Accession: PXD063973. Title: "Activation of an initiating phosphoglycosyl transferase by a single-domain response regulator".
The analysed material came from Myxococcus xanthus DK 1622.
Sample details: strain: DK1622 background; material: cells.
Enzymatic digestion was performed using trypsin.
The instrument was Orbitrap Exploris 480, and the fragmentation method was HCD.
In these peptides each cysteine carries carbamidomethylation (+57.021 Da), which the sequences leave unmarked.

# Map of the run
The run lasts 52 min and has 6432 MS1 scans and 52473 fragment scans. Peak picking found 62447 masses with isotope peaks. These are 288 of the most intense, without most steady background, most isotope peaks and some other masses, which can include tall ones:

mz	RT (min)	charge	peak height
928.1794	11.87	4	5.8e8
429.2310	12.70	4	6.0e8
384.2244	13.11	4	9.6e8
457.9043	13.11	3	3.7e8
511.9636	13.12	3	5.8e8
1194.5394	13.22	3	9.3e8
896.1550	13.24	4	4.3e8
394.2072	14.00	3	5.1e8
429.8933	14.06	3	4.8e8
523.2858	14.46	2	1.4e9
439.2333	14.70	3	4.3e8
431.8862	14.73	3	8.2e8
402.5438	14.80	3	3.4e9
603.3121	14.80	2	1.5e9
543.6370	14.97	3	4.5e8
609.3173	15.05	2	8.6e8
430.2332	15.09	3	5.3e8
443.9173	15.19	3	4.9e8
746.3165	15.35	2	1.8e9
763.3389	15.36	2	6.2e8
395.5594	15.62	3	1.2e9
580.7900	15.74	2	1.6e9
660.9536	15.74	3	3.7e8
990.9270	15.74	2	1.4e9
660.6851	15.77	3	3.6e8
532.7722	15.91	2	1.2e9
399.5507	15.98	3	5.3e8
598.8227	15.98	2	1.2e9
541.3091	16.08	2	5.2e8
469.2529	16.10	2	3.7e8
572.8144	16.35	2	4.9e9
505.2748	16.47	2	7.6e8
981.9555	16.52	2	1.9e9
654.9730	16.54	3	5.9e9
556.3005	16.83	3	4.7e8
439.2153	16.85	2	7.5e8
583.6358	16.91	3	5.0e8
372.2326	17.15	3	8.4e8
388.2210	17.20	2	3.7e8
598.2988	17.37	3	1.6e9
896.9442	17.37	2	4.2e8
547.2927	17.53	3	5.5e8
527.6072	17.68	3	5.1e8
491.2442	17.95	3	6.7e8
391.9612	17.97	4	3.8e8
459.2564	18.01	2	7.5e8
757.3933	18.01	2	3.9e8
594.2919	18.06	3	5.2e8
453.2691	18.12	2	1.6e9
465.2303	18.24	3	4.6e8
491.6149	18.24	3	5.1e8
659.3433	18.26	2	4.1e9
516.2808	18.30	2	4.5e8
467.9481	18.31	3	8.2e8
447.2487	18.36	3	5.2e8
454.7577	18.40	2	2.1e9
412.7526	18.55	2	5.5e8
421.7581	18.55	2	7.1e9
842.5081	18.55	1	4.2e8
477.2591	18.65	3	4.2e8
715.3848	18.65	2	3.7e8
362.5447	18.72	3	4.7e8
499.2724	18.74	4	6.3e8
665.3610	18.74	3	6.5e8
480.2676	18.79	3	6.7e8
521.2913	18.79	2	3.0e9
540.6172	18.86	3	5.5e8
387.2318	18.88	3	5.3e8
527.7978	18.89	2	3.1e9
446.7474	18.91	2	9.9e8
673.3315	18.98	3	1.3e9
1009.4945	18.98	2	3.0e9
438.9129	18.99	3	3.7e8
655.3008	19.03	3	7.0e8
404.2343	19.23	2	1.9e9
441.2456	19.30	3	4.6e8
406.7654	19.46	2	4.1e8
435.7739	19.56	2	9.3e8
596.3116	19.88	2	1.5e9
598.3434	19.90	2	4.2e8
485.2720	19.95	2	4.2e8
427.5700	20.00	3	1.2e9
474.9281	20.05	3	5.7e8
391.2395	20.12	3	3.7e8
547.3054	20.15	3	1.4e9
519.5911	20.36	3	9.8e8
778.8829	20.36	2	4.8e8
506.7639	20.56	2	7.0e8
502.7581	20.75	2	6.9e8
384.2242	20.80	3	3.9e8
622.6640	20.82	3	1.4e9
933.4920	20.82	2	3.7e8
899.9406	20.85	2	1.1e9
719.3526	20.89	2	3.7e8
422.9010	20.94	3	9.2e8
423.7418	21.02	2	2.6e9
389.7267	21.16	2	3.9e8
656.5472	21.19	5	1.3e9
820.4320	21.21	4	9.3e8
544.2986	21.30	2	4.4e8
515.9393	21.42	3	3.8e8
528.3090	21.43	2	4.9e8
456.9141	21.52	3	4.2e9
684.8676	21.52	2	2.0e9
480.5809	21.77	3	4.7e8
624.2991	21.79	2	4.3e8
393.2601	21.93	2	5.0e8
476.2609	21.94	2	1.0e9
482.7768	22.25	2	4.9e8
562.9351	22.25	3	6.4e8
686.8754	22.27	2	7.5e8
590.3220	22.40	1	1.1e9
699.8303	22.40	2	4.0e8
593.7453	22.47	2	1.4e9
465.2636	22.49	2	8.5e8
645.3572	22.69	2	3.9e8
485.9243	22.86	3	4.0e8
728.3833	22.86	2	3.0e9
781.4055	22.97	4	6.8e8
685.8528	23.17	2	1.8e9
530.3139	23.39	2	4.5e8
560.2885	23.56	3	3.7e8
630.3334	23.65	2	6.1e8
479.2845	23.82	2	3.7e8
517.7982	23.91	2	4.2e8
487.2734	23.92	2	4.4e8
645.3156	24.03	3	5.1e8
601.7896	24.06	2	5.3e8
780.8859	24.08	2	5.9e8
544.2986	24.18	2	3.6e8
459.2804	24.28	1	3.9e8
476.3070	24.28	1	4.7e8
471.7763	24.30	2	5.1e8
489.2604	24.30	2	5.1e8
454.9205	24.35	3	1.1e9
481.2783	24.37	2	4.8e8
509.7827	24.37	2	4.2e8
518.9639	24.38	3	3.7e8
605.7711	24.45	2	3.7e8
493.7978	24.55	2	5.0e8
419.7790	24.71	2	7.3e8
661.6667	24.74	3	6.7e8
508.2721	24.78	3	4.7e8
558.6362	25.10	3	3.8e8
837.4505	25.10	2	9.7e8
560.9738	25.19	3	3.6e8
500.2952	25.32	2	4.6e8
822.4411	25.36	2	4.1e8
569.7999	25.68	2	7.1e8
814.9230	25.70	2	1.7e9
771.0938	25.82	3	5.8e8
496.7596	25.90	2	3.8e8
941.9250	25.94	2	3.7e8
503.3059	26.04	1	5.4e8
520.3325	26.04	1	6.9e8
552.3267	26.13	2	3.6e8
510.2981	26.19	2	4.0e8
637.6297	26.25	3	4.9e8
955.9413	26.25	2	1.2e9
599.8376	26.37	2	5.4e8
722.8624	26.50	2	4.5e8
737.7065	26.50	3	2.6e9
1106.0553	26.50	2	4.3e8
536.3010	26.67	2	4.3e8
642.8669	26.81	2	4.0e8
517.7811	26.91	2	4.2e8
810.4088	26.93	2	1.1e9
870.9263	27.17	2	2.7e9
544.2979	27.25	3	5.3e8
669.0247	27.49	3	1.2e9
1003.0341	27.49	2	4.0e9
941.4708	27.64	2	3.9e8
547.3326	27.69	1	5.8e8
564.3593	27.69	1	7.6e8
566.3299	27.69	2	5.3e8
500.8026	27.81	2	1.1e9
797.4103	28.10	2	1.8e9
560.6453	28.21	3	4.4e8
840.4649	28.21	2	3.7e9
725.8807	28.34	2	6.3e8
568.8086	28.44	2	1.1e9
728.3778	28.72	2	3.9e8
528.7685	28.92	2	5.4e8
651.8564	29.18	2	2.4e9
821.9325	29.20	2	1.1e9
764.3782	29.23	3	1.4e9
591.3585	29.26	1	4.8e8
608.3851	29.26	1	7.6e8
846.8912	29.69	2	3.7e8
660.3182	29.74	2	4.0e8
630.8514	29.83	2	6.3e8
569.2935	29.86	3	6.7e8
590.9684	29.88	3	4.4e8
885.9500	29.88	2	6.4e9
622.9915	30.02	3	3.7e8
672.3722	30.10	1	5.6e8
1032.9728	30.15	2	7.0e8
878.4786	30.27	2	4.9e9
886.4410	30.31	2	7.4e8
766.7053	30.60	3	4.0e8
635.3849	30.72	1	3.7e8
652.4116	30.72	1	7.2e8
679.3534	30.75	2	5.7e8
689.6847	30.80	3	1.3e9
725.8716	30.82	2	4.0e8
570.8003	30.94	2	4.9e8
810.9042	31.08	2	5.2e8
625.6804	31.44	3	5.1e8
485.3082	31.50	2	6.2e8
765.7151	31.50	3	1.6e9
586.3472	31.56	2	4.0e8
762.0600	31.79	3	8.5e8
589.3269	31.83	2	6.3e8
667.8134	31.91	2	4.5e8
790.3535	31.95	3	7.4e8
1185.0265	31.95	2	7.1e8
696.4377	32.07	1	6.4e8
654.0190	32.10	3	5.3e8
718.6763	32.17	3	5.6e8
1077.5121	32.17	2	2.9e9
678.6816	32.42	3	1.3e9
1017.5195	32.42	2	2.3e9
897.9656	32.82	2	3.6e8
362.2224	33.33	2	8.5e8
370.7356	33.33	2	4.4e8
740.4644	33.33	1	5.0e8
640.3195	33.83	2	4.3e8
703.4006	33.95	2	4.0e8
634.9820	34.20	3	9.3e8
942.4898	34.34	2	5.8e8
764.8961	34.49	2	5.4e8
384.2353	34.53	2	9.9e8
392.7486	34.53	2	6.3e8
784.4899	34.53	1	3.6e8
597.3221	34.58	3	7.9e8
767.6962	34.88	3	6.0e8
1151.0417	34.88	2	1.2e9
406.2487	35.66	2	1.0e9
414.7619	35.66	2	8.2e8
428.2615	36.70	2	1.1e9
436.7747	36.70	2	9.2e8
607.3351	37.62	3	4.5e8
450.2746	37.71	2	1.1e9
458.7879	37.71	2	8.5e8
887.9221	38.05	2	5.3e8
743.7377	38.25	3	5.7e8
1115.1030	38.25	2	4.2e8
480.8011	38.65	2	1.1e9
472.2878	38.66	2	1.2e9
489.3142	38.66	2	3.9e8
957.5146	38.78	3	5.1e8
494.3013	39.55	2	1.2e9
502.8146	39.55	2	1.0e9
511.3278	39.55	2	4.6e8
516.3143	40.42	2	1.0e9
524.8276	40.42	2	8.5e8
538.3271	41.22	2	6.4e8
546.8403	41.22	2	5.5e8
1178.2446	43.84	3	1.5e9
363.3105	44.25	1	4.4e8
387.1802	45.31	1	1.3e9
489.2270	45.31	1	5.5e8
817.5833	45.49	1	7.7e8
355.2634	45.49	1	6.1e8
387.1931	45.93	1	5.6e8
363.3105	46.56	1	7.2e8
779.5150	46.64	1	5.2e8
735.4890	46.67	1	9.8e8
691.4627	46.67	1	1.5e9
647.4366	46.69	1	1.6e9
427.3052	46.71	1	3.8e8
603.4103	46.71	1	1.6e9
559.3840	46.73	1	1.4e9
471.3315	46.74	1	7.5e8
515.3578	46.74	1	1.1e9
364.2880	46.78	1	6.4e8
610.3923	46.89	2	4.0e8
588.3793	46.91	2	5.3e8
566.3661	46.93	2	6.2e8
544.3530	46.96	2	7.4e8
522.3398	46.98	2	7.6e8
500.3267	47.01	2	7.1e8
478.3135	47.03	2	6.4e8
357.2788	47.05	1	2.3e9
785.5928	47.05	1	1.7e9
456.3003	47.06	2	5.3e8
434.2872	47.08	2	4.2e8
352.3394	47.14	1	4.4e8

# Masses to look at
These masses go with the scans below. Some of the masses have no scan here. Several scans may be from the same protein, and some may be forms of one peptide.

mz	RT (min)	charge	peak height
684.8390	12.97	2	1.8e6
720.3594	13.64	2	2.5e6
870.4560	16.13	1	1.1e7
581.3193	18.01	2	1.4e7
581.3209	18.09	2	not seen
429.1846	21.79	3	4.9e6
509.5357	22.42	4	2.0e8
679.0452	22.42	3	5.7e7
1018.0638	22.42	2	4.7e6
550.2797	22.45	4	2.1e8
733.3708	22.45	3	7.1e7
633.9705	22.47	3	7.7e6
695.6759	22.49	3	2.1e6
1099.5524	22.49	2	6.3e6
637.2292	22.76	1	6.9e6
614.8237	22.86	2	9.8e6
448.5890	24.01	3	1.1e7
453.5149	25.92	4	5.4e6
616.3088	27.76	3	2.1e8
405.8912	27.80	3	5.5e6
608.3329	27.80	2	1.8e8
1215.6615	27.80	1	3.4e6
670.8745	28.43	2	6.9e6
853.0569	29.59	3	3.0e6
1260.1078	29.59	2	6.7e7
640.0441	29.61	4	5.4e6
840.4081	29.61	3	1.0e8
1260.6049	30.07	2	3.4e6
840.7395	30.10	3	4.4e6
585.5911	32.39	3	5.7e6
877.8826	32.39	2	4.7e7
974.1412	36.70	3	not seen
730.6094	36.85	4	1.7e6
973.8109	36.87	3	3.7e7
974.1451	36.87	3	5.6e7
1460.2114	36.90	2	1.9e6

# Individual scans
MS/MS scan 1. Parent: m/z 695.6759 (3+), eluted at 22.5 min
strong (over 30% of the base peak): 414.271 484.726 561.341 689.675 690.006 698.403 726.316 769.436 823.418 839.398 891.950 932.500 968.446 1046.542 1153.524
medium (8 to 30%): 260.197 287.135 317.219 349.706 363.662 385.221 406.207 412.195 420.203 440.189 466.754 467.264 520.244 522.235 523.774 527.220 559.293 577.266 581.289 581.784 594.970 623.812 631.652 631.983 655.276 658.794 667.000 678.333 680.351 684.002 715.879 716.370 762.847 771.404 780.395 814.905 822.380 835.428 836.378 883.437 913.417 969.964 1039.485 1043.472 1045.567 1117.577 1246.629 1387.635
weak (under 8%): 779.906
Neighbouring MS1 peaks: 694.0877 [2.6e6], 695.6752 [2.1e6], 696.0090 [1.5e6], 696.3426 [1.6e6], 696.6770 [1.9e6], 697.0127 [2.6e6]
Proposed sequence: SSQHSQALEANYAHFPGLK, confident, 99%
Source protein: Pyruvate dehydrogenase complex, E1 component, pyruvate dehydrogenase, beta subunit (pdhB, Q1D8Y7)
Peak labels: 414.271: y4; 690.006: precursor-17^3+; 769.436: y7; 726.316: b7; 698.403: y6; 561.341: y5; 689.675: precursor-18^3+; 839.398: b8; 968.446: b9; 823.418: y15^2+; 1046.542: y9; 891.950: y16^2+; 932.500: y8; 484.726: b9^2+; 1153.524: b11; 349.706: y6^2+; 559.293: y10^2+; 594.970: y16^3+; 762.847: b14^2+; 1117.577: y10; 440.189: b4; 1246.629: y11; 412.195: a4; 1039.485: b10; 836.378: b15^2+; 523.774: y9^2+; 655.276: b6; 466.754: y8^2+; 913.417: b17^2+; 520.244: b10^2+; 385.221: y7^2+; 1387.635: b13; 658.794: b12^2+; 577.266: b11^2+; 420.203: b8^2+; 527.220: b5; 680.351: y12^2+; 883.437: y16-17^2+; 969.964: b18^2+; 623.812: y11^2+; 363.662: b7^2+; 715.879: y13^2+; 822.380: b8-17; 287.135: int. SQA; 260.197: y2; 317.219: y3; 814.905: y15-17^2+; 779.906: y14^2+

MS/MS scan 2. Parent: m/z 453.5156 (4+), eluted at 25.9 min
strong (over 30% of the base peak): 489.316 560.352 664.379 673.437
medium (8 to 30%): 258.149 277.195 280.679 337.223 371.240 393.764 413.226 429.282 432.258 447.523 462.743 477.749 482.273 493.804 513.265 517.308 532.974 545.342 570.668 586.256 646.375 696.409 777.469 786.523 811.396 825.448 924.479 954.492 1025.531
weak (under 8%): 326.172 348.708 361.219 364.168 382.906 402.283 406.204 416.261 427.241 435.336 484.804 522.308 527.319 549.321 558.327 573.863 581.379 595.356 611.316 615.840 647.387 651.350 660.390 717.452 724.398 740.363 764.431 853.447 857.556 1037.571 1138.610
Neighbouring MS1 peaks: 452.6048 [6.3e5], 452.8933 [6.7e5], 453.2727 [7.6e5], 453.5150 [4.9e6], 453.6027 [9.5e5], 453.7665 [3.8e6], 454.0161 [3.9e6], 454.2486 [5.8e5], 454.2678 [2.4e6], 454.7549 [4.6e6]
Proposed sequence: TLRPLDEEAILASVRK, confident, 99%
Source protein: Pyruvate dehydrogenase complex, E1 component, pyruvate dehydrogenase, beta subunit (pdhB, Q1D8Y7)
Peak labels: 560.352: y5; 673.437: y6; 489.316: y4; 337.223: y6^2+; 1025.531: b9; 696.409: b6; 532.974: y14^3+; 825.448: b7; 429.282: y8^2+; 371.240: b3; 954.492: b8; 570.668: y15^3+; 393.764: y7^2+; 477.749: b8^2+; 482.273: int. RPLD; 280.679: y5^2+; 786.523: y7; 513.265: b9^2+; 413.226: b7^2+; 493.804: y9^2+; 326.172: int. PLD; 615.840: y11^2+; 581.379: b5; 857.556: y8; 549.321: y10-18^2+; 558.327: y10^2+; 348.708: b6^2+; 484.804: y9-18^2+; 1138.610: b10; 402.283: y3

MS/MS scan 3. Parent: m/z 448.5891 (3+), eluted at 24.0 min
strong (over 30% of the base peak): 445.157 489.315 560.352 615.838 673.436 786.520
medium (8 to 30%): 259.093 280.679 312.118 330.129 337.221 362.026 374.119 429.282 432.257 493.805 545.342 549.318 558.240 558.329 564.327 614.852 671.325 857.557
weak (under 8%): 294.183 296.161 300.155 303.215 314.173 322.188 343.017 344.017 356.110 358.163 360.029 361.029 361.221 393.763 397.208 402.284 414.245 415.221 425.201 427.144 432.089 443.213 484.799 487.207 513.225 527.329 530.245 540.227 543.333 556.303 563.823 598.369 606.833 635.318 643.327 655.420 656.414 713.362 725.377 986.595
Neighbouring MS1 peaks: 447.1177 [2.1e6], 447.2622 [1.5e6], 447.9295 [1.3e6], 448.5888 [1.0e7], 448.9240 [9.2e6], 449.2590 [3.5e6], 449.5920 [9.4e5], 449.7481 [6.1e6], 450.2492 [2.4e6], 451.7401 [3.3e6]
Compared with scan 2, this peptide measures about 467.29 Da lighter. Recurring here: scan 2's y6^2+, y7, y7^2+, y8, y8^2+, y9^2+, y10^2+ and y11^2+. Moved by the same mass: that scan's b7 to 358.163 (b3 here), b8 to 487.207 (b4 here), b9 to 558.240 (b5 here), b10 to 671.325 (b6 here).
Proposed sequence: LDEEAILASVRK, confident, 99%
Source protein: Pyruvate dehydrogenase complex, E1 component, pyruvate dehydrogenase, beta subunit (pdhB, Q1D8Y7)
Peak labels: 673.436: y6; 560.352: y5; 615.838: y11^2+; 489.315: y4; 445.157: int. DEEA; 786.520: y7; 374.119: int. DEE; 857.557: y8; 558.240: b5; 558.329: y10^2+; 330.129: int. EEA; 549.318: y10-18^2+; 337.221: y6^2+; 493.805: y9^2+; 429.282: y8^2+; 671.325: b6; 312.118: int. EEA-18; 280.679: y5^2+; 259.093: int. EE; 986.595: y9; 393.763: y7^2+; 402.284: y3; 606.833: y11-18^2+; 484.799: y9-18^2+; 540.227: b5-18; 303.215: y2; 530.245: a5; 443.213: int. EEAI; 358.163: b3; 356.110: int. DEE-18; 656.414: y6-17; 414.245: int. ASVR; 487.207: b4; 314.173: int. EAI; 655.420: y6-18; 643.327: a6; 296.161: int. EAI-18

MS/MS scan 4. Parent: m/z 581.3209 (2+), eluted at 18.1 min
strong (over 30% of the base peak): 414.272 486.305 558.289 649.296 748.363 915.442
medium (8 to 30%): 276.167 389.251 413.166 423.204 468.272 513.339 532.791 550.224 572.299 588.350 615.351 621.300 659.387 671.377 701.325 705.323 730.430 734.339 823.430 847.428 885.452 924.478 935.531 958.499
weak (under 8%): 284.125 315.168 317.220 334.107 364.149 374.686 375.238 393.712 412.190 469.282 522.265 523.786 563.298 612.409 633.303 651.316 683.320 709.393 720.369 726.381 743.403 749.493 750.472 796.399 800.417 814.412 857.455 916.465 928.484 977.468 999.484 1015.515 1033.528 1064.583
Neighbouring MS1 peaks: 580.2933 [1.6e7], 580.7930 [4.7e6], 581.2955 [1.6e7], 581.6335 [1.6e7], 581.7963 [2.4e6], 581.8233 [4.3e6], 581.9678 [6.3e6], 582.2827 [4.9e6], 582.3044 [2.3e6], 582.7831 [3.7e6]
Proposed sequence: PEGEHVVPLGK, fairly confident, 90%
Source protein: Pyruvate dehydrogenase complex, E1 component, pyruvate dehydrogenase, beta subunit (pdhB, Q1D8Y7)
Peak labels: 414.272: y4; 748.363: b7; 649.296: b6; 935.531: y9; 468.272: y9^2+; 513.339: y5; 550.224: b5; 532.791: y10^2+; 413.166: b4; 958.499: b9; 621.300: a6; 374.686: b7^2+; 317.220: y3; 1064.583: y10; 284.125: b3; 720.369: a7; 1015.515: b10; 612.409: y6; 523.786: y10-18^2+; 375.238: y7^2+

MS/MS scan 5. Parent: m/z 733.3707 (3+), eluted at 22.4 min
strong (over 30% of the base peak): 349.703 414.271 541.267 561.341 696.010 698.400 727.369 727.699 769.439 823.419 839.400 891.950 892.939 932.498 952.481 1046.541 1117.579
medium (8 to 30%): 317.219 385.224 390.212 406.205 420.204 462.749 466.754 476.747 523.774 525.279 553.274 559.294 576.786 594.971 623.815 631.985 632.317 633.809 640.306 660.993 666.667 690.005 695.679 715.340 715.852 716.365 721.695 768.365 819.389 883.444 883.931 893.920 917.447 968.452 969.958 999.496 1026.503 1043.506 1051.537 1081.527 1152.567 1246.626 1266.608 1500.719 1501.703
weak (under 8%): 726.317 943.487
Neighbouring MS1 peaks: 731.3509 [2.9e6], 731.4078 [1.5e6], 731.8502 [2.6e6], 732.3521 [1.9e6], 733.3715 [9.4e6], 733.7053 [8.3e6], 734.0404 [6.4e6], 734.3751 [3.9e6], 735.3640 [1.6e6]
Against scan 1, the neutral mass is about 113.08 Da heavier. Recurring here: scan 1's y9, y9^2+, y10, y10^2+, y11, y11^2+, y15^2+ and y16^2+. Moved by the same mass, divided by the ion's charge: scan 1's b4 to 553.274 (b5 here), b5 to 640.306 (b6 here), b6 to 768.365 (b7 here), b7 to 839.400 (b8 here), b7^2+ to 420.204 (b8^2+ here).
Proposed sequence: LSSQHSQALEANYAHFPGLK, confident, 99%
Source protein: Pyruvate dehydrogenase complex, E1 component, pyruvate dehydrogenase, beta subunit (pdhB, Q1D8Y7)
Peak labels: 414.271: y4; 727.699: precursor-17^3+; 769.439: y7; 839.400: b8; 698.400: y6; 561.341: y5; 1046.541: y9; 696.010: y19^3+ M+1; 891.950: y16^2+; 932.498: y8; 727.369: precursor-18^3+; 823.419: y15^2+; 541.267: b10^2+; 952.481: b9; 1117.579: y10; 349.703: y6^2+; 559.294: y10^2+; 695.679: y19^3+; 1081.527: b10; 420.204: b8^2+; 819.389: b15^2+; 666.667: y18^3+; 553.274: b5; 1246.626: y11; 466.754: y8^2+; 1266.608: b12; 523.774: y9^2+; 1152.567: b11; 969.958: b18^2+; 715.340: b13^2+; 633.809: b12^2+; 768.365: b7; 1026.503: b19^2+; 576.786: b11^2+; 476.747: b9^2+; 525.279: a5; 1500.719: b14; 385.224: y7^2+; 640.306: b6; 999.496: y18^2+; 623.815: y11^2+; 883.444: y16-17^2+; 317.219: y3

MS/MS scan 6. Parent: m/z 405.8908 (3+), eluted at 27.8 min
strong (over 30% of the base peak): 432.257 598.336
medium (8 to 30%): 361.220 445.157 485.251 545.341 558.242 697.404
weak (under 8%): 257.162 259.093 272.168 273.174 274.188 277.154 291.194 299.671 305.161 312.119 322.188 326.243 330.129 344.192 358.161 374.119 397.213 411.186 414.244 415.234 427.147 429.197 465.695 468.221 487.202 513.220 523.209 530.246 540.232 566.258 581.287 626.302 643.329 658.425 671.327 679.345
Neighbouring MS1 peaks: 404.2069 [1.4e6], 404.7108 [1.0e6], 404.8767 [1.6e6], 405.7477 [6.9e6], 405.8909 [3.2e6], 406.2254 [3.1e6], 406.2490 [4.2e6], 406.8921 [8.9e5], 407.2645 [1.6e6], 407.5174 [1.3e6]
Relative to scan 3, this peptide measures about 128.09 Da lighter. Shared peaks include scan 3's b3, b4, b5 and b6. Moved by the same mass, divided by the ion's charge: that scan's y3 to 274.188 (y2 here), y4 to 361.220 (y3 here), y5 to 432.257 (y4 here), y6 to 545.341 (y5 here), y6^2+ to 273.174 (y5^2+ here).
Proposed sequence: LDEEAILASVR, confident, 99%
Source protein: Pyruvate dehydrogenase complex, E1 component, pyruvate dehydrogenase, beta subunit (pdhB, Q1D8Y7)
Peak labels: 432.257: y4; 545.341: y5; 361.220: y3; 558.242: b5; 445.157: int. DEEA; 330.129: int. EEA; 374.119: int. DEE; 487.202: b4; 671.327: b6; 530.246: a5; 274.188: y2; 358.161: b3; 273.174: y5^2+; 540.232: b5-18; 414.244: y4-18; 257.162: y2-17; 312.119: int. EEA-18; 415.234: y4-17; 658.425: y6; 643.329: a6; 344.192: y3-17

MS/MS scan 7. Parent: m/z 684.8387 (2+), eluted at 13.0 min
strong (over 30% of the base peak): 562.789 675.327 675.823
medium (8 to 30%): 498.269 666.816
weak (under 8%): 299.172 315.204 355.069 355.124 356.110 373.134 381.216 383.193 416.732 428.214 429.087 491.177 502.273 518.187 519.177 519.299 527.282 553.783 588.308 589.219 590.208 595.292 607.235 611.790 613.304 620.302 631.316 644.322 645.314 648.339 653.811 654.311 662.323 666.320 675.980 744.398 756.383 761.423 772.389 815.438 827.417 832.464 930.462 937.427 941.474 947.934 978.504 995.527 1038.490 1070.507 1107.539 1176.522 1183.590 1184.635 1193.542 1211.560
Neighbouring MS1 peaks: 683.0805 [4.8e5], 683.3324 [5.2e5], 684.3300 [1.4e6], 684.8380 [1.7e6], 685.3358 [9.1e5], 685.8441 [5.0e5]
Proposed sequence: ANLENATQPDAPK, leaning, 75%
Source protein: Pyruvate dehydrogenase complex, E1 component, pyruvate dehydrogenase, beta subunit (pdhB, Q1D8Y7), if the peptide is right
Peak labels: 675.823: precursor-18^2+; 527.282: y5; 941.474: y9; 1070.507: y10; 756.383: y7; 827.417: y8; 299.172: b3; 1183.590: y11; 428.214: b4; 613.304: b6; 315.204: y3; 595.292: b6-18

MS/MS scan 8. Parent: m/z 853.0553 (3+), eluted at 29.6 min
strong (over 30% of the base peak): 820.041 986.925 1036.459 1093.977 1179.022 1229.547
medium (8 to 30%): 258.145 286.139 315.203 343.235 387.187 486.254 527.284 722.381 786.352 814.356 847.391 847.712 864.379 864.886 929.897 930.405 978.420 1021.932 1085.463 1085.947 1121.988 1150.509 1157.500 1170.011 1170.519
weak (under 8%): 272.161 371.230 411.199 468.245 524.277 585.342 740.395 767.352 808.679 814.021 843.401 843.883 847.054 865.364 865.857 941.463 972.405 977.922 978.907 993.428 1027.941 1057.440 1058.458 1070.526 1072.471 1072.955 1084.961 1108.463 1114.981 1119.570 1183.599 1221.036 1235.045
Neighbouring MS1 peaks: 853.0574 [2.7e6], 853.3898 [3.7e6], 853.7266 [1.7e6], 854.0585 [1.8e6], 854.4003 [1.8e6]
Proposed sequence: VTGLDVNMSYAANLENATQPDAPK with a calcium ion in place of two protons (+37.947 Da); the site is not settled, fairly confident, 90%
Source protein: Pyruvate dehydrogenase complex, E1 component, pyruvate dehydrogenase, beta subunit (pdhB, Q1D8Y7)
Peak labels: 1179.022: y22^2+; 1093.977: y20^2+; 986.925: y18^2+; 1229.547: y23^2+; 1036.459: y19^2+; 847.391: precursor-17^3+; 864.886: y16^2+ M+1; 786.352: y22^3+; 1085.463: y20-17^2+; 930.405: y17^2+ M+1; 1170.519: y22-17^2+; 864.379: y16^2+; 527.284: y5; 343.235: a4; 315.203: y3; 929.897: y17^2+; 486.254: b5; 387.187: int. TGLD; 1150.509: y21^2+; 258.145: b3; 978.420: y18-17^2+; 286.139: int. GLD; 1170.011: y22-18^2+; 847.054: precursor-18^3+; 1221.036: y23-17^2+; 272.161: int. TGL; 371.230: b4; 1084.961: y20-18^2+; 468.245: b5-18; 1108.463: y10; 941.463: y9; 1027.941: y19-17^2+; 977.922: y18-18^2+

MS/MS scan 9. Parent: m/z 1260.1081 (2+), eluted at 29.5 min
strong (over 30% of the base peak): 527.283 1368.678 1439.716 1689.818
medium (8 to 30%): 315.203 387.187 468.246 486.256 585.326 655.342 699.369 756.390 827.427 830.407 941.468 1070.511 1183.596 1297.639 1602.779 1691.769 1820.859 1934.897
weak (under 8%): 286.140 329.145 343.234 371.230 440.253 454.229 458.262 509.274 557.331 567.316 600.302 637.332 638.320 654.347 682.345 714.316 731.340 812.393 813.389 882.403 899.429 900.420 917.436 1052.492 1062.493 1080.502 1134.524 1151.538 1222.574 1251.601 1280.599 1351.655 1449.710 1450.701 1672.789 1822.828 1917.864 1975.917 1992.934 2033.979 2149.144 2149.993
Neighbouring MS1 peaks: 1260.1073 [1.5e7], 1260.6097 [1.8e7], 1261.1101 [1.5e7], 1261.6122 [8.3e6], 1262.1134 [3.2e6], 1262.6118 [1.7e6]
Against scan 8, the neutral mass is about 37.94 Da lighter. Shared peaks include that scan's b4, b5, y3, y5 and y9. Shifted by that mass: that scan's y10 to 1070.511.
Proposed sequence: VTGLDVNMSYAANLENATQPDAPK, confident, 99%
Source protein: Pyruvate dehydrogenase complex, E1 component, pyruvate dehydrogenase, beta subunit (pdhB, Q1D8Y7)
Peak labels: 527.283: y5; 1439.716: y14; 1689.818: y16; 1368.678: y13; 1297.639: y12; 1934.897: y18; 1602.779: y15; 486.256: b5; 1070.511: y10; 941.468: y9; 1820.859: y17; 315.203: y3; 1183.596: y11; 756.390: y7; 830.407: b8; 655.342: y6; 387.187: int. TGLD; 585.326: b6; 468.246: b5-18; 699.369: b7; 827.427: y8; 638.320: y6-17; 343.234: a4; 567.316: b6-18; 1151.538: b11; 682.345: b7-17; 557.331: a6; 1062.493: b10-18; 1080.502: b10; 1251.601: precursor-17^2+; 899.429: b9-18; 2033.979: y19; 917.436: b9; 1449.710: b14; 1052.492: y10-18; 813.389: b8-17; 458.262: a5; 1222.574: b12; 1917.864: y18-17; 286.140: int. GLD; 1672.789: y16-17; 900.420: b9-17; 1975.917: b19-17; 1134.524: b11-17; 1992.934: b19; 509.274: y5-18; 371.230: b4; 637.332: y6-18; 329.145: int. DVN; 1351.655: y13-17; 812.393: b8-18

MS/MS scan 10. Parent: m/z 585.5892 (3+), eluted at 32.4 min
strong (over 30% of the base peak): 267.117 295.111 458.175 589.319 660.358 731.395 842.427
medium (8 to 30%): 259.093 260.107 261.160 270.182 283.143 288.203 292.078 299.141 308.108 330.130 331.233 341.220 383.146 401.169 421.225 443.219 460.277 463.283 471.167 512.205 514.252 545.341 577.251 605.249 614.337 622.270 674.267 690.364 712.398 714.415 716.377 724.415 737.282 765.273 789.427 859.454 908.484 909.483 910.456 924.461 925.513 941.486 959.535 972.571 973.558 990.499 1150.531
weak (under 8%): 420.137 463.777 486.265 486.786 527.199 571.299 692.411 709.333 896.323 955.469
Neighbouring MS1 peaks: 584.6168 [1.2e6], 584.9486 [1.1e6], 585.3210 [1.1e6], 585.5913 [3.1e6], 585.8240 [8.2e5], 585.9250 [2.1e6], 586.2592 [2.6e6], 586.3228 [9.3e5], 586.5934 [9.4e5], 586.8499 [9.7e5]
Proposed sequence: MYYFCMQAAEELAK, confident, 99%
Source protein: Pyruvate dehydrogenase complex, E1 component, pyruvate dehydrogenase, beta subunit (pdhB, Q1D8Y7)
Peak labels: 731.395: y7; 660.358: y6; 267.117: a2; 458.175: b3; 842.427: y8-17; 295.111: b2; 589.319: y5; 859.454: y8; 765.273: b5; 605.249: b4; 460.277: y4; 331.233: y3; 990.499: y9; 471.167: int. YFC; 737.282: a5; 260.107: int. MQ; 577.251: a4; 401.169: int. AAEE; 259.093: int. EE; 1150.531: y10; 330.130: int. AEE; 421.225: y8-18^2+; 292.078: int. CM; 308.108: int. FC; 896.323: b6; 420.137: int. CMQ

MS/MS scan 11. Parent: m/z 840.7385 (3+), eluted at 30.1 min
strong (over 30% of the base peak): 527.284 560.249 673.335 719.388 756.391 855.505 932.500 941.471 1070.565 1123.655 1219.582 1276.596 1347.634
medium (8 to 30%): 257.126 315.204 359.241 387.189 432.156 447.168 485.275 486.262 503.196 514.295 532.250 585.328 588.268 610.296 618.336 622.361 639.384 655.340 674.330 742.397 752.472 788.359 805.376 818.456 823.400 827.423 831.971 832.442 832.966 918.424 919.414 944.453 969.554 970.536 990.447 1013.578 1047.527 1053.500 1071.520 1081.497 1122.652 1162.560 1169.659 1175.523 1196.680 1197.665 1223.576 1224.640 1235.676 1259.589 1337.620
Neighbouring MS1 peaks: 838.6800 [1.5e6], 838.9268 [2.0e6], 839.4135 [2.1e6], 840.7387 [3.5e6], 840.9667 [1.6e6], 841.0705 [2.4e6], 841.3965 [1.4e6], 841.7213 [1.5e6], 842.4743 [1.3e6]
Relative to scan 9, this peptide measures about 0.99 Da heavier. The peaks in common include scan 9's b5, b6, y3, y5, y6, y7, y8 and y9. Moved by the same mass: that scan's b9 to 918.424, b10 to 1081.497, b12 to 1223.576.
Proposed sequence: VTGLDVN[Deamidated]MSYAANLENATQPDAPK, fairly confident, 90%
Source protein: Pyruvate dehydrogenase complex, E1 component, pyruvate dehydrogenase, beta subunit (pdhB, Q1D8Y7)
Peak labels: 527.284: y5; 756.391: y7; 941.471: y9; 827.423: y8; 486.262: b5; 1081.497: b10; 655.340: y6; 1053.500: y10-17; 1337.620: b13; 257.126: int. AAN; 315.204: y3; 387.189: int. TGLD; 585.328: b6; 1223.576: b12; 918.424: b9

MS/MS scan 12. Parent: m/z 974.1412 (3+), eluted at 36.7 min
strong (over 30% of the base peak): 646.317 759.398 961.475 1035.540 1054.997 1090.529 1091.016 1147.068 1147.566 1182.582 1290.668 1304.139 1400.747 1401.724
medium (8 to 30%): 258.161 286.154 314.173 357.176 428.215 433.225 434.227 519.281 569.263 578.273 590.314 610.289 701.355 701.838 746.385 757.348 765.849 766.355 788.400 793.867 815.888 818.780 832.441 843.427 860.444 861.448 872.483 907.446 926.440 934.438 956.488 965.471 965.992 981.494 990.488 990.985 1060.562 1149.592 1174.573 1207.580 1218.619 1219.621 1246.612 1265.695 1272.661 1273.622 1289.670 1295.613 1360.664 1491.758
Proposed sequence: EALN[Deamidated]QALAEEMERDANVYLIGEEVGR, fairly confident, 85% or EALNQALAEEMERDANVYLIGEEVGR selected as M+1, doubtful, 5%
Either deamidation, or the instrument picked a heavier isotope.
Source protein: Pyruvate dehydrogenase complex, E1 component, pyruvate dehydrogenase, beta subunit (pdhB, Q1D8Y7)
Peak labels for the leading candidate: 1147.566: y20^2+ M+1; 1182.582: y21^2+; 1304.139: y23^2+; 1147.068: y20^2+; 1090.529: y19^2+; 646.317: y6; 759.398: y7; 1035.540: y9; 1054.997: y18^2+; 872.483: y8; 1246.612: y22^2+; 610.289: b6-18; 990.985: y17^2+ M+1; 907.446: y24^3+; 428.215: int. ALN[Deamidated]Q; 934.438: b17-18^2+; 357.176: int. LN[Deamidated]Q; 1360.664: y24^2+; 990.488: y17^2+; 314.173: b3; 1295.613: b23^2+; 860.444: y15^2+

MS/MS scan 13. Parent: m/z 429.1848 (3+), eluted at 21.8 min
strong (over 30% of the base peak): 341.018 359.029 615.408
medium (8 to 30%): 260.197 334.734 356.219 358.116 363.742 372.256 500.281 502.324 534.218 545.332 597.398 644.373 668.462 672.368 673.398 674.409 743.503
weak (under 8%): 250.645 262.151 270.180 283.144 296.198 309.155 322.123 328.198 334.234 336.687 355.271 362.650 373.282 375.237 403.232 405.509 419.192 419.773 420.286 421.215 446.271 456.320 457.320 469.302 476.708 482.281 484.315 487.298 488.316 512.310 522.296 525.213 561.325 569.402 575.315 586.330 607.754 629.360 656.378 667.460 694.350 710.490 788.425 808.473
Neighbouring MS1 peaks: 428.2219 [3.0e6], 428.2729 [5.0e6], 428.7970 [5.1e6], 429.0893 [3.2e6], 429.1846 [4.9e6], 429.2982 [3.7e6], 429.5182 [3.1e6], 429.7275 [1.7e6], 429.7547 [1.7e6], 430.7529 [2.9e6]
Proposed sequence: AFDDLDAPVER with a calcium ion in place of two protons (+37.947 Da); the site is not settled, tentative, 40%
Source protein: Pyruvate dehydrogenase complex, E1 component, pyruvate dehydrogenase, beta subunit (pdhB, Q1D8Y7), if the peptide is right
Peak labels: 534.218: y9^2+; 500.281: y4; 607.754: y10^2+; 419.192: y7^2+; 250.645: y4^2+; 476.708: y8^2+; 362.650: y6^2+; 525.213: y9-18^2+; 403.232: y3

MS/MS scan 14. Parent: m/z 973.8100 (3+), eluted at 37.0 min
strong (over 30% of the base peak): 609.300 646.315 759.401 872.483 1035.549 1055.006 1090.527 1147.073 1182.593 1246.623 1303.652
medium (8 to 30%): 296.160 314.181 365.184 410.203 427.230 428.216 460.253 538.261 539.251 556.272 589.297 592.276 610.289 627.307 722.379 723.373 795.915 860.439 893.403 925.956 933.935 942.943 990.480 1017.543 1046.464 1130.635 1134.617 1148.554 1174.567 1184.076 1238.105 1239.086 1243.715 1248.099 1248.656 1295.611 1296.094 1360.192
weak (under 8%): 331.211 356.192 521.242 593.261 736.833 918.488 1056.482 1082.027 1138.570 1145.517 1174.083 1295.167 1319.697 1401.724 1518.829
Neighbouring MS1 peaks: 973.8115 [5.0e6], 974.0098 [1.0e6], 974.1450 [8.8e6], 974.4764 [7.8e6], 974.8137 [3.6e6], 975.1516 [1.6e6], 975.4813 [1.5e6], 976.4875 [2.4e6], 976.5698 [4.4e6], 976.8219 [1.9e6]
Relative to scan 12, this peptide measures about 0.99 Da lighter. Shared peaks include scan 12's y9, y15^2+, y17^2+, y18^2+, y19^2+, y20^2+, y21^2+ and y22^2+. Moved by the same mass, divided by the ion's charge: scan 12's y23^2+ to 1303.652, y24^2+ to 1360.192.
Proposed sequence: EALNQALAEEMERDANVYLIGEEVGR, confident, 99%
Source protein: Pyruvate dehydrogenase complex, E1 component, pyruvate dehydrogenase, beta subunit (pdhB, Q1D8Y7)
Peak labels: 1090.527: y19^2+; 1182.593: y21^2+; 1147.073: y20^2+; 646.315: y6; 1035.549: y9; 759.401: y7; 1303.652: y23^2+; 1055.006: y18^2+; 1246.623: y22^2+; 872.483: y8; 609.300: b6-18; 610.289: b6-17; 990.480: y17^2+; 538.261: b5-18; 539.251: b5-17; 627.307: b6; 410.203: b4-18; 1134.617: y10; 427.230: int. ALNQ; 925.956: y16^2+; 1248.656: y11; 556.272: b5; 1360.192: y24^2+; 1238.105: y22-17^2+; 795.915: y14^2+; 860.439: y15^2+; 428.216: b4; 296.160: b3-18; 723.373: b7-17; 589.297: y5; 933.935: b17-18^2+; 722.379: b7-18; 942.943: b17^2+; 893.403: b16^2+; 460.253: y4; 1017.543: y9-18; 314.181: y3-17; 356.192: int. LNQ; 1319.697: y12; 331.211: y3; 1174.083: y21-17^2+

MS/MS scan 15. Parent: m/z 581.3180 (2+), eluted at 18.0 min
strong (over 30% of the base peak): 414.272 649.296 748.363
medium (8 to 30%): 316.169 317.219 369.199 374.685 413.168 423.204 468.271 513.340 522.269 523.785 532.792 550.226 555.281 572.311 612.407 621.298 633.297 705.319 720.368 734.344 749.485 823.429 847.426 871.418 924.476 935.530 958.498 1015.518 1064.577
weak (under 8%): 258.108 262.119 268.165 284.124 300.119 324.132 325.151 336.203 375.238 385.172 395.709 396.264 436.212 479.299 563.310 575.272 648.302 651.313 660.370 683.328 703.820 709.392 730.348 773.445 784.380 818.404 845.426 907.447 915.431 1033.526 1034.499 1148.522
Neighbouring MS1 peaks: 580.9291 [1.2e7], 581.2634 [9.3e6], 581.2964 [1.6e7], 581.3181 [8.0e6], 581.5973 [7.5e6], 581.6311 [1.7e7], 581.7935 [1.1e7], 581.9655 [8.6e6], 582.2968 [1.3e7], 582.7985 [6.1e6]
The same precursor as scan 4 and at about the same time. Shared peaks include that scan's y4, y5, y6, y7^2+, y9, y9^2+, y10 and y10^2+.
Proposed sequence: PEGEHVVPLGK, confident, 99%
Source protein: Pyruvate dehydrogenase complex, E1 component, pyruvate dehydrogenase, beta subunit (pdhB, Q1D8Y7)
Peak labels: 414.272: y4; 748.363: b7; 649.296: b6; 468.271: y9^2+; 935.530: y9; 550.226: b5; 513.340: y5; 532.792: y10^2+; 958.498: b9; 413.168: b4; 621.298: a6; 612.407: y6; 572.311: precursor-18^2+; 1064.577: y10; 317.219: y3; 1015.518: b10; 523.785: y10-18^2+; 374.685: b7^2+; 720.368: a7; 375.238: y7^2+; 284.124: b3; 396.264: y4-18; 336.203: int. HVV; 268.165: int. PLG; 385.172: a4; 730.348: b7-18; 325.151: b6^2+; 324.132: int. GEH

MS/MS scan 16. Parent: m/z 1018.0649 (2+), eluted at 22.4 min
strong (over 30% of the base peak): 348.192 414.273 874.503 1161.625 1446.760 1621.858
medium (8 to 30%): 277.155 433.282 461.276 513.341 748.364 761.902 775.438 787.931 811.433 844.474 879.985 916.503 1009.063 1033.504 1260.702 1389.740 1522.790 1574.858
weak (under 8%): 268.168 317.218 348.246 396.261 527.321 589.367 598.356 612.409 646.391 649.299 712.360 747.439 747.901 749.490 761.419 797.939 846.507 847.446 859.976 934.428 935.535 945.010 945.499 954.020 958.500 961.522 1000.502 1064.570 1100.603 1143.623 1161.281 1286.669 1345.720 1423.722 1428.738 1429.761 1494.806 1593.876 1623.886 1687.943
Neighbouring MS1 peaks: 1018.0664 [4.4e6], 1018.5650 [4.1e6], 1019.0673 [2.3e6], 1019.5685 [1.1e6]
Against scan 4, the neutral mass is about 873.49 Da heavier. Shared peaks include that scan's y3, y4, y5, y6, y9 and y10. Moved by the same mass, divided by the ion's charge: that scan's b4 to 1286.669 (b12 here), b5 to 1423.722 (b13 here), b6 to 1522.790 (b14 here), b7 to 1621.858 (b15 here), b7^2+ to 811.433 (b15^2+ here).
Proposed sequence: LYAIKGEVPEGEHVVPLGK, confident, 99%
Source protein: Pyruvate dehydrogenase complex, E1 component, pyruvate dehydrogenase, beta subunit (pdhB, Q1D8Y7)
Peak labels: 414.273: y4; 1161.625: y11; 1621.858: b15; 1446.760: y14; 348.192: b3; 874.503: b8; 787.931: y15^2+; 1574.858: y15; 811.433: b15^2+; 461.276: b4; 1522.790: b14; 277.155: b2; 775.438: b7; 513.341: y5; 1260.702: y12; 433.282: a4; 1009.063: precursor-18^2+; 879.985: y17^2+; 844.474: y16^2+; 916.503: b17^2+; 1389.740: y13; 761.902: b14^2+; 712.360: b13^2+; 935.535: y9; 646.391: b6; 649.299: int. PEGEHV; 945.010: b18^2+; 1423.722: b13; 846.507: a8; 589.367: b5; 612.409: y6; 317.218: y3; 1286.669: b12; 396.261: y4-18; 1100.603: b10; 1143.623: y11-18; 1687.943: y16; 1494.806: a14; 747.439: a7; 961.522: y18^2+; 1428.738: y14-18; 268.168: int. PLG; 1064.570: y10

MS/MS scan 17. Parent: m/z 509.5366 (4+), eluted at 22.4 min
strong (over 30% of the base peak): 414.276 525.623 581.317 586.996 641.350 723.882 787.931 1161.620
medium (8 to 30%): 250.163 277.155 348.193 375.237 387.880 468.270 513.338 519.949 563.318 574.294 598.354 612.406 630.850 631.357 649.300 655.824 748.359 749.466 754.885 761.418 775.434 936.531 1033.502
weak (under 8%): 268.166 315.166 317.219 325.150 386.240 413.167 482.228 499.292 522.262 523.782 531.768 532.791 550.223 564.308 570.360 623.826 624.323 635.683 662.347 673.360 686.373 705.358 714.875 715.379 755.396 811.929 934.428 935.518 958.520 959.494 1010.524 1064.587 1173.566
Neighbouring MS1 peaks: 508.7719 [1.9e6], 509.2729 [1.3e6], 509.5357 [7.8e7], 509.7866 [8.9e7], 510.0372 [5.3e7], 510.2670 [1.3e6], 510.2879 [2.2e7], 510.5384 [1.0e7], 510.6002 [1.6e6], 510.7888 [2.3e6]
Same neutral mass as scan 16, in a different charge state and at about the same time. The peaks in common include that scan's b3, b7, y3, y4, y5, y6, y11 and y15^2+.
Proposed sequence: LYAIKGEVPEGEHVVPLGK, confident, 99%
Source protein: Pyruvate dehydrogenase complex, E1 component, pyruvate dehydrogenase, beta subunit (pdhB, Q1D8Y7)
Peak labels: 581.317: y11^2+; 586.996: y17^3+; 641.350: y18^3+; 414.276: y4; 525.623: y15^3+; 723.882: y14^2+; 787.931: y15^2+; 1161.620: y11; 277.155: b2; 513.338: y5; 563.318: y16^3+; 387.880: y11^3+; 468.270: y9^2+; 375.237: y7^2+; 775.434: b7; 612.406: y6; 348.193: b3; 631.357: y12^2+ M+1; 630.850: y12^2+; 749.466: y7; 532.791: y10^2+; 317.219: y3; 550.223: int. PEGEH; 715.379: y14-18^2+ M+1; 268.166: int. PLG; 413.167: int. PEGE; 315.166: int. KGE; 523.782: y10-18^2+; 714.875: y14-18^2+; 686.373: y13-18^2+

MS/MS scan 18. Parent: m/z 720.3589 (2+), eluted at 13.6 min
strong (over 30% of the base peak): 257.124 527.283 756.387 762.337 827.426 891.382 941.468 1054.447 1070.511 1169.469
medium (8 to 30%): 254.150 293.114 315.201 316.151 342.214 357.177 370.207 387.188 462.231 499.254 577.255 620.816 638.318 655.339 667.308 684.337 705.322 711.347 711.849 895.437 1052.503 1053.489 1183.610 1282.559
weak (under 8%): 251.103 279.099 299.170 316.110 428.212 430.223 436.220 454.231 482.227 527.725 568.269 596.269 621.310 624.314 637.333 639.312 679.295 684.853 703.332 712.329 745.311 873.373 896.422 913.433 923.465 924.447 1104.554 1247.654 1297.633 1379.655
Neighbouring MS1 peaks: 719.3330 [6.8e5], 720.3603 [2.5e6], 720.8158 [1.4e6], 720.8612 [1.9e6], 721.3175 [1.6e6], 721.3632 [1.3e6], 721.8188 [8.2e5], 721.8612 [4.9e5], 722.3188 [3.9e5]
Compared with scan 9, the neutral mass is about 1079.50 Da lighter. Recurring here: scan 9's y5, y6, y7, y8, y9, y10, y11 and y12. Moved by the same mass: scan 9's b14 to 370.207 (b4 here), b19 to 913.433 (b9 here).
Proposed sequence: AANLENATQPDAPK, confident, 99%
Source protein: Pyruvate dehydrogenase complex, E1 component, pyruvate dehydrogenase, beta subunit (pdhB, Q1D8Y7)
Peak labels: 527.283: y5; 941.468: y9; 1070.511: y10; 257.124: b3; 756.387: y7; 827.426: y8; 1183.610: y11; 342.214: a4; 315.201: y3; 370.207: b4; 684.337: b7; 462.231: y9-18^2+; 655.339: y6; 1052.503: y10-18; 711.849: precursor-17^2+; 667.308: b7-17; 638.318: y6-17; 357.177: int. NLE; 1053.489: y10-17; 499.254: b5; 895.437: b9-18; 711.347: precursor-18^2+; 596.269: b6-17; 924.447: y9-17; 1297.633: y12; 482.227: b5-17; 896.422: b9-17; 430.223: y4; 637.333: y6-18; 913.433: b9; 299.170: int. ANL; 923.465: y9-18; 684.853: y13^2+; 428.212: int. ANLE

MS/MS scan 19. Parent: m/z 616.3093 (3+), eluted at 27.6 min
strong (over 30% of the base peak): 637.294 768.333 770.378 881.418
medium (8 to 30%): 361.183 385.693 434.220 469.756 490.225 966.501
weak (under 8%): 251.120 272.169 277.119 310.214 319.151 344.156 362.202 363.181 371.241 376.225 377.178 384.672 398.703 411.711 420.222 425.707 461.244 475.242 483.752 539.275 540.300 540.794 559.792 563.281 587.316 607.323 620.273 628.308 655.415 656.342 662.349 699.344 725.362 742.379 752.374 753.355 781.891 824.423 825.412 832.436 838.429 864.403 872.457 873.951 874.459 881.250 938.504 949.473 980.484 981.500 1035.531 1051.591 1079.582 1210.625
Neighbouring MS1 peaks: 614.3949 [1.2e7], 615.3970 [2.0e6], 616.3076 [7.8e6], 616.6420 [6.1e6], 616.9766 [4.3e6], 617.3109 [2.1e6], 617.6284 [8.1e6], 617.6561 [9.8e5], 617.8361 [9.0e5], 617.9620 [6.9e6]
Proposed sequence: AAIRDENPVLMFEGER, tentative, 50% or AAIRDENPVIMFEGER, tentative, 50%
These differ only by I and L, which have the same mass.
Source protein: Pyruvate dehydrogenase complex, E1 component, pyruvate dehydrogenase, beta subunit (pdhB, Q1D8Y7)
Peak labels for the leading candidate: 770.378: b7; 881.418: y7; 768.333: y6; 637.294: y5; 434.220: b8^2+; 966.501: b9; 385.693: b7^2+; 361.183: y3; 490.225: y4; 1079.582: b10; 483.752: b9^2+; 753.355: b7-17; 938.504: a9; 425.707: b8-17^2+; 656.342: b6; 980.484: y8; 949.473: b9-17; 377.178: b7-17^2+; 540.300: b10^2+; 742.379: a7; 319.151: y5^2+; 539.275: y9^2+; 1210.625: b11; 1051.591: a10; 752.374: b7-18; 344.156: y3-17; 277.119: int. FE; 384.672: y6^2+; 310.214: int. PVL; 620.273: y5-17; 475.242: b9-17^2+

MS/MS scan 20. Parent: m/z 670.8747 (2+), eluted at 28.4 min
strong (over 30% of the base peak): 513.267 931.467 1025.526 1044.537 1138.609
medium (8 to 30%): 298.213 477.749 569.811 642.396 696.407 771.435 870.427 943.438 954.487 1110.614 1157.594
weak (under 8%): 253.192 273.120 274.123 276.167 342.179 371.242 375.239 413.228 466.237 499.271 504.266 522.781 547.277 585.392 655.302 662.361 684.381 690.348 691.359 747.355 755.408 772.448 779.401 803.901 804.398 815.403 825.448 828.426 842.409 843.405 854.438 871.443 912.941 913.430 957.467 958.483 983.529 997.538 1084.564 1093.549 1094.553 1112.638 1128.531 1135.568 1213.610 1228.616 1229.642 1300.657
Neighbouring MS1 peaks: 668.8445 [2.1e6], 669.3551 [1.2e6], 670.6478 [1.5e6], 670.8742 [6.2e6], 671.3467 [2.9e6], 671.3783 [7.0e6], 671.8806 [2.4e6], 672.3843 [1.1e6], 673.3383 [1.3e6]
Compared with scan 2, this peptide measures about 470.30 Da lighter. The peaks in common include that scan's b6, b7, b7^2+, b8, b8^2+, b9, b9^2+ and b10.
Proposed sequence: TLRPLDEEAILA, confident, 98%
Source protein: Pyruvate dehydrogenase complex, E1 component, pyruvate dehydrogenase, beta subunit (pdhB, Q1D8Y7)
Peak labels: 1025.526: b9; 1138.609: b10; 513.267: b9^2+; 477.749: b8^2+; 954.487: b8; 1110.614: a10; 298.213: y3-18; 569.811: b10^2+; 696.407: b6; 825.448: b7; 371.242: b3; 997.538: a9; 504.266: b9-18^2+; 413.228: b7^2+; 662.361: precursor-17^2+

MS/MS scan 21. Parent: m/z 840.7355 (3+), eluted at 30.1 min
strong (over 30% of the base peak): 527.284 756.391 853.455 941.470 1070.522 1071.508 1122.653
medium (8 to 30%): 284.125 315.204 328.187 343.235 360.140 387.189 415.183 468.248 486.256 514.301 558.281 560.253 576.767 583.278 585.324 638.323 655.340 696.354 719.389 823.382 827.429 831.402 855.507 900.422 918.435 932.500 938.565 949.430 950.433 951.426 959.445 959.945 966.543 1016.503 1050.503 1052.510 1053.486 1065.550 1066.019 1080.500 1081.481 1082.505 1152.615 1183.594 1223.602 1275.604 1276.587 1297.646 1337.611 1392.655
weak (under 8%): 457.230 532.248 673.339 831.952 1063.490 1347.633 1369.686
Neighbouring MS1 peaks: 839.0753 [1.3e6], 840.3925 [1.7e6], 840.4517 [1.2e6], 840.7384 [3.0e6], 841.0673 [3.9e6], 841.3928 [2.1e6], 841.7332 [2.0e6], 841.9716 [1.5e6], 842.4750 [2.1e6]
The same precursor as scan 11 and at about the same time. The peaks in common include scan 11's b10, b13, y3, y5, y6, y7, y8 and y9.
Proposed sequence: VTGLDVN[Deamidated]MSYAANLENATQPDAPK, fairly confident, 95%
Source protein: Pyruvate dehydrogenase complex, E1 component, pyruvate dehydrogenase, beta subunit (pdhB, Q1D8Y7)
Peak labels: 527.284: y5; 941.470: y9; 1070.522: y10; 756.391: y7; 827.429: y8; 315.204: y3; 486.256: b5; 655.340: y6; 959.945: y18-17^2+; 831.402: b8; 1053.486: y10-17; 1081.481: b10; 1337.611: b13; 284.125: int. PDA; 638.323: y6-17; 585.324: b6; 1052.510: y10-18; 1183.594: y11; 918.435: b9; 387.189: int. TGLD; 1297.646: y12; 959.445: y18-18^2+; 900.422: b9-18; 328.187: int. LDV; 468.248: b5-18; 1063.490: b10-18

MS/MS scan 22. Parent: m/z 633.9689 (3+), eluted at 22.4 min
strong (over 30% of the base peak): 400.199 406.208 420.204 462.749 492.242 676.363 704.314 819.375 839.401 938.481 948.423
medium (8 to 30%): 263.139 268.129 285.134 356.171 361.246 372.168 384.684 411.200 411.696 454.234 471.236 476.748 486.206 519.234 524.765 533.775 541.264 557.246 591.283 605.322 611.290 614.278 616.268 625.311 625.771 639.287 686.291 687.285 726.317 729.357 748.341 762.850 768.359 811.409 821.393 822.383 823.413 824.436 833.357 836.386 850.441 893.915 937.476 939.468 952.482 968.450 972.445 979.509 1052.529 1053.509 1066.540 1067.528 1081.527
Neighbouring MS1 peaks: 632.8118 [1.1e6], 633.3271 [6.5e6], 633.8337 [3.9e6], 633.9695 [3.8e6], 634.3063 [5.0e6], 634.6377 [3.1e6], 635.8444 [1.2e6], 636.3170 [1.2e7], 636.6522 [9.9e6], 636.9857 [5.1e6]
Compared with scan 5, this peptide measures about 298.21 Da lighter. The two peak together, so the shorter may have broken off the longer in the ion source. Shared peaks include scan 5's b7, b8, b8^2+, b9, b9^2+, b10 and b10^2+. Shifted by that mass: scan 5's y5 to 263.139 (y2 here), y6 to 400.199 (y3 here), y7 to 471.236 (y4 here), y9 to 748.341 (y6 here), y10 to 819.375 (y7 here).
Proposed sequence: LSSQHSQALEANYAHFP, confident, 99%
Source protein: Pyruvate dehydrogenase complex, E1 component, pyruvate dehydrogenase, beta subunit (pdhB, Q1D8Y7)
Peak labels: 839.401: b8; 420.204: b8^2+; 400.199: y3; 819.375: y7; 948.423: y8; 952.482: b9; 356.171: int. AHF; 748.341: y6; 263.139: y2; 768.359: b7; 471.236: y4; 486.206: int. NYAH; 821.393: b8-18; 822.383: b8-17; 519.234: int. YAHF; 541.264: b10^2+; 1081.527: b10; 893.915: y16^2+; 372.168: int. YAH; 476.748: b9^2+; 384.684: b7^2+; 811.409: a8; 411.696: b8-17^2+; 411.200: b8-18^2+

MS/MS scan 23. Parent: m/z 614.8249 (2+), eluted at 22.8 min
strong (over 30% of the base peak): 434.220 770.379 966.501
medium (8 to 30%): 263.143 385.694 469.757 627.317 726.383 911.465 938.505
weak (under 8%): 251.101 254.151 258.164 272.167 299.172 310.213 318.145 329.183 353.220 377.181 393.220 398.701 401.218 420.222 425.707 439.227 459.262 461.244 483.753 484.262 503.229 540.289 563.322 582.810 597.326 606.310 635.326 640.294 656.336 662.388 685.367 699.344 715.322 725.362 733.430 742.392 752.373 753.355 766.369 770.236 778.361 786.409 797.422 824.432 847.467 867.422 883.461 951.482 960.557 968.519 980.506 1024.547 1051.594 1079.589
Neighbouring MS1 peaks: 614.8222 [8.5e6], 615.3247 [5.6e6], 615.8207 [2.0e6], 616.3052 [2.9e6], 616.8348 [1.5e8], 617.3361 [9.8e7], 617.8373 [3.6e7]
Proposed sequence: AAIRDENPVLM, tentative, 45% or AAIRDENPVIM, tentative, 45%
These differ only by I and L, which have the same mass.
Source protein: Pyruvate dehydrogenase complex, E1 component, pyruvate dehydrogenase, beta subunit (pdhB, Q1D8Y7)
Peak labels for the leading candidate: 770.379: b7; 966.501: b9; 434.220: b8^2+; 263.143: y2; 938.505: a9; 385.694: b7^2+; 1079.589: b10; 483.753: b9^2+; 425.707: b8-17^2+; 753.355: b7-17; 656.336: b6; 459.262: y4; 377.181: b7-17^2+; 310.213: int. PVL; 752.373: b7-18; 606.310: precursor-17^2+; 1051.594: a10

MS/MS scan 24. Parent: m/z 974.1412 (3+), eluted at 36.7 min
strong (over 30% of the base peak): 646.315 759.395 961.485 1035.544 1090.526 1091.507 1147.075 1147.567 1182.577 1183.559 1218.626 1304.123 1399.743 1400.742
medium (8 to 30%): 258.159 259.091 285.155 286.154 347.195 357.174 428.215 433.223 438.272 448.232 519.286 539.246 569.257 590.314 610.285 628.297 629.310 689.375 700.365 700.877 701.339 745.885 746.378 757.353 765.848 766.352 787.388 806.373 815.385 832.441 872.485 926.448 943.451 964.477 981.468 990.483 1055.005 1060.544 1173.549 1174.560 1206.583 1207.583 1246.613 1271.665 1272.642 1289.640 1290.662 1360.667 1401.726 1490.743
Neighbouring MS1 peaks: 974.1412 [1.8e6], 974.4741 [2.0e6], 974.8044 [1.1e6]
Same precursor as scan 12 and at about the same time. The peaks in common include that scan's y17^2+, y18^2+, y19^2+, y20^2+, y21^2+, y22^2+, y23^2+ and y24^2+.
Proposed sequence: EALN[Deamidated]QALAEEMERDANVYLIGEEVGR, fairly confident, 85%
Source protein: Pyruvate dehydrogenase complex, E1 component, pyruvate dehydrogenase, beta subunit (pdhB, Q1D8Y7)
Peak labels: 1147.567: y20^2+ M+1; 1182.577: y21^2+; 1304.123: y23^2+; 1090.526: y19^2+; 1147.075: y20^2+; 646.315: y6; 1035.544: y9; 759.395: y7; 872.485: y8; 1055.005: y18^2+; 628.297: b6; 610.285: b6-18; 1246.613: y22^2+; 981.468: y17-18^2+; 1360.667: y24^2+; 428.215: int. ALN[Deamidated]Q; 990.483: y17^2+; 285.155: int. ANV; 943.451: b17^2+; 539.246: b5-18

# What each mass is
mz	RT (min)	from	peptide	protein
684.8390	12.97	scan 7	ANLENATQPDAPK (uncertain)	pdhB, if the peptide is right
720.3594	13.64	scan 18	AANLENATQPDAPK	pdhB
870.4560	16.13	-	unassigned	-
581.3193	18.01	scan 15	PEGEHVVPLGK	pdhB
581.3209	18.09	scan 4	PEGEHVVPLGK	pdhB
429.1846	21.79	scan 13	AFDDLDAPVER with a calcium ion in place of two protons (+37.947 Da); the site is not settled (only a guess)	pdhB, if the peptide is right
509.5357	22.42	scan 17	LYAIKGEVPEGEHVVPLGK	pdhB
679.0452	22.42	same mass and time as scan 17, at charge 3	LYAIKGEVPEGEHVVPLGK	pdhB
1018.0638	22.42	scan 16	LYAIKGEVPEGEHVVPLGK	pdhB
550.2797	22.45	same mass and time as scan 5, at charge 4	LSSQHSQALEANYAHFPGLK	pdhB
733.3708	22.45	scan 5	LSSQHSQALEANYAHFPGLK	pdhB
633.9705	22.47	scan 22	LSSQHSQALEANYAHFP	pdhB
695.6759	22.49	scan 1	SSQHSQALEANYAHFPGLK	pdhB
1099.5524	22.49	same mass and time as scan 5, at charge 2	LSSQHSQALEANYAHFPGLK	pdhB
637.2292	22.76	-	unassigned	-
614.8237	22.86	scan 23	AAIRDENPVLM (I or L uncertain)	pdhB
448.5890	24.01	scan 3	LDEEAILASVRK	pdhB
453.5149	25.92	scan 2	TLRPLDEEAILASVRK	pdhB
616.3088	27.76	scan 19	AAIRDENPVLMFEGER (I or L uncertain)	pdhB
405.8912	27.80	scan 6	LDEEAILASVR	pdhB
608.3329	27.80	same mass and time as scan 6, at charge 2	LDEEAILASVR	pdhB
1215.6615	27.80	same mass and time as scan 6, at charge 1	LDEEAILASVR	pdhB
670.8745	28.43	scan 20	TLRPLDEEAILA	pdhB
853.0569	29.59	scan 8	VTGLDVNMSYAANLENATQPDAPK, carrying a calcium ion in place of two protons (+37.947 Da) at an undetermined site	pdhB
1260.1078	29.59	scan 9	VTGLDVNMSYAANLENATQPDAPK	pdhB
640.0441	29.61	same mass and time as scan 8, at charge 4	VTGLDVNMSYAANLENATQPDAPK with a calcium ion in place of two protons (+37.947 Da) (unlocalised)	pdhB
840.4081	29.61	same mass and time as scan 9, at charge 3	VTGLDVNMSYAANLENATQPDAPK	pdhB
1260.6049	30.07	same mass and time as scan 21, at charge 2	VTGLDVN[Deamidated]MSYAANLENATQPDAPK	pdhB
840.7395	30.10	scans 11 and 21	VTGLDVN[Deamidated]MSYAANLENATQPDAPK	pdhB
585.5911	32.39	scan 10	MYYFCMQAAEELAK	pdhB
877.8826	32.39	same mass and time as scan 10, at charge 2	MYYFCMQAAEELAK	pdhB
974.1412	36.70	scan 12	EALN[Deamidated]QALAEEMERDANVYLIGEEVGR	pdhB
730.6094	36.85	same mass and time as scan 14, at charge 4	EALNQALAEEMERDANVYLIGEEVGR	pdhB
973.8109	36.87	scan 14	EALNQALAEEMERDANVYLIGEEVGR	pdhB
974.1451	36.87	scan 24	EALN[Deamidated]QALAEEMERDANVYLIGEEVGR	pdhB
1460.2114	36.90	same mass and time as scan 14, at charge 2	EALNQALAEEMERDANVYLIGEEVGR	pdhB

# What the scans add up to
- Scans 1, 2, 3, 4, 5, 6, 8, 9, 10, 11, 12, 14, 15, 16, 17, 18, 19, 20, 21, 22, 23 and 24: 15 peptides of Pyruvate dehydrogenase complex, E1 component, pyruvate dehydrogenase, beta subunit (pdhB, Q1D8Y7). These scans cover residues 8-33, 125-144, 160-194, 212-225, 237-252 and 291-314 of its 328 residues. Scans 7 and 13 may belong here too.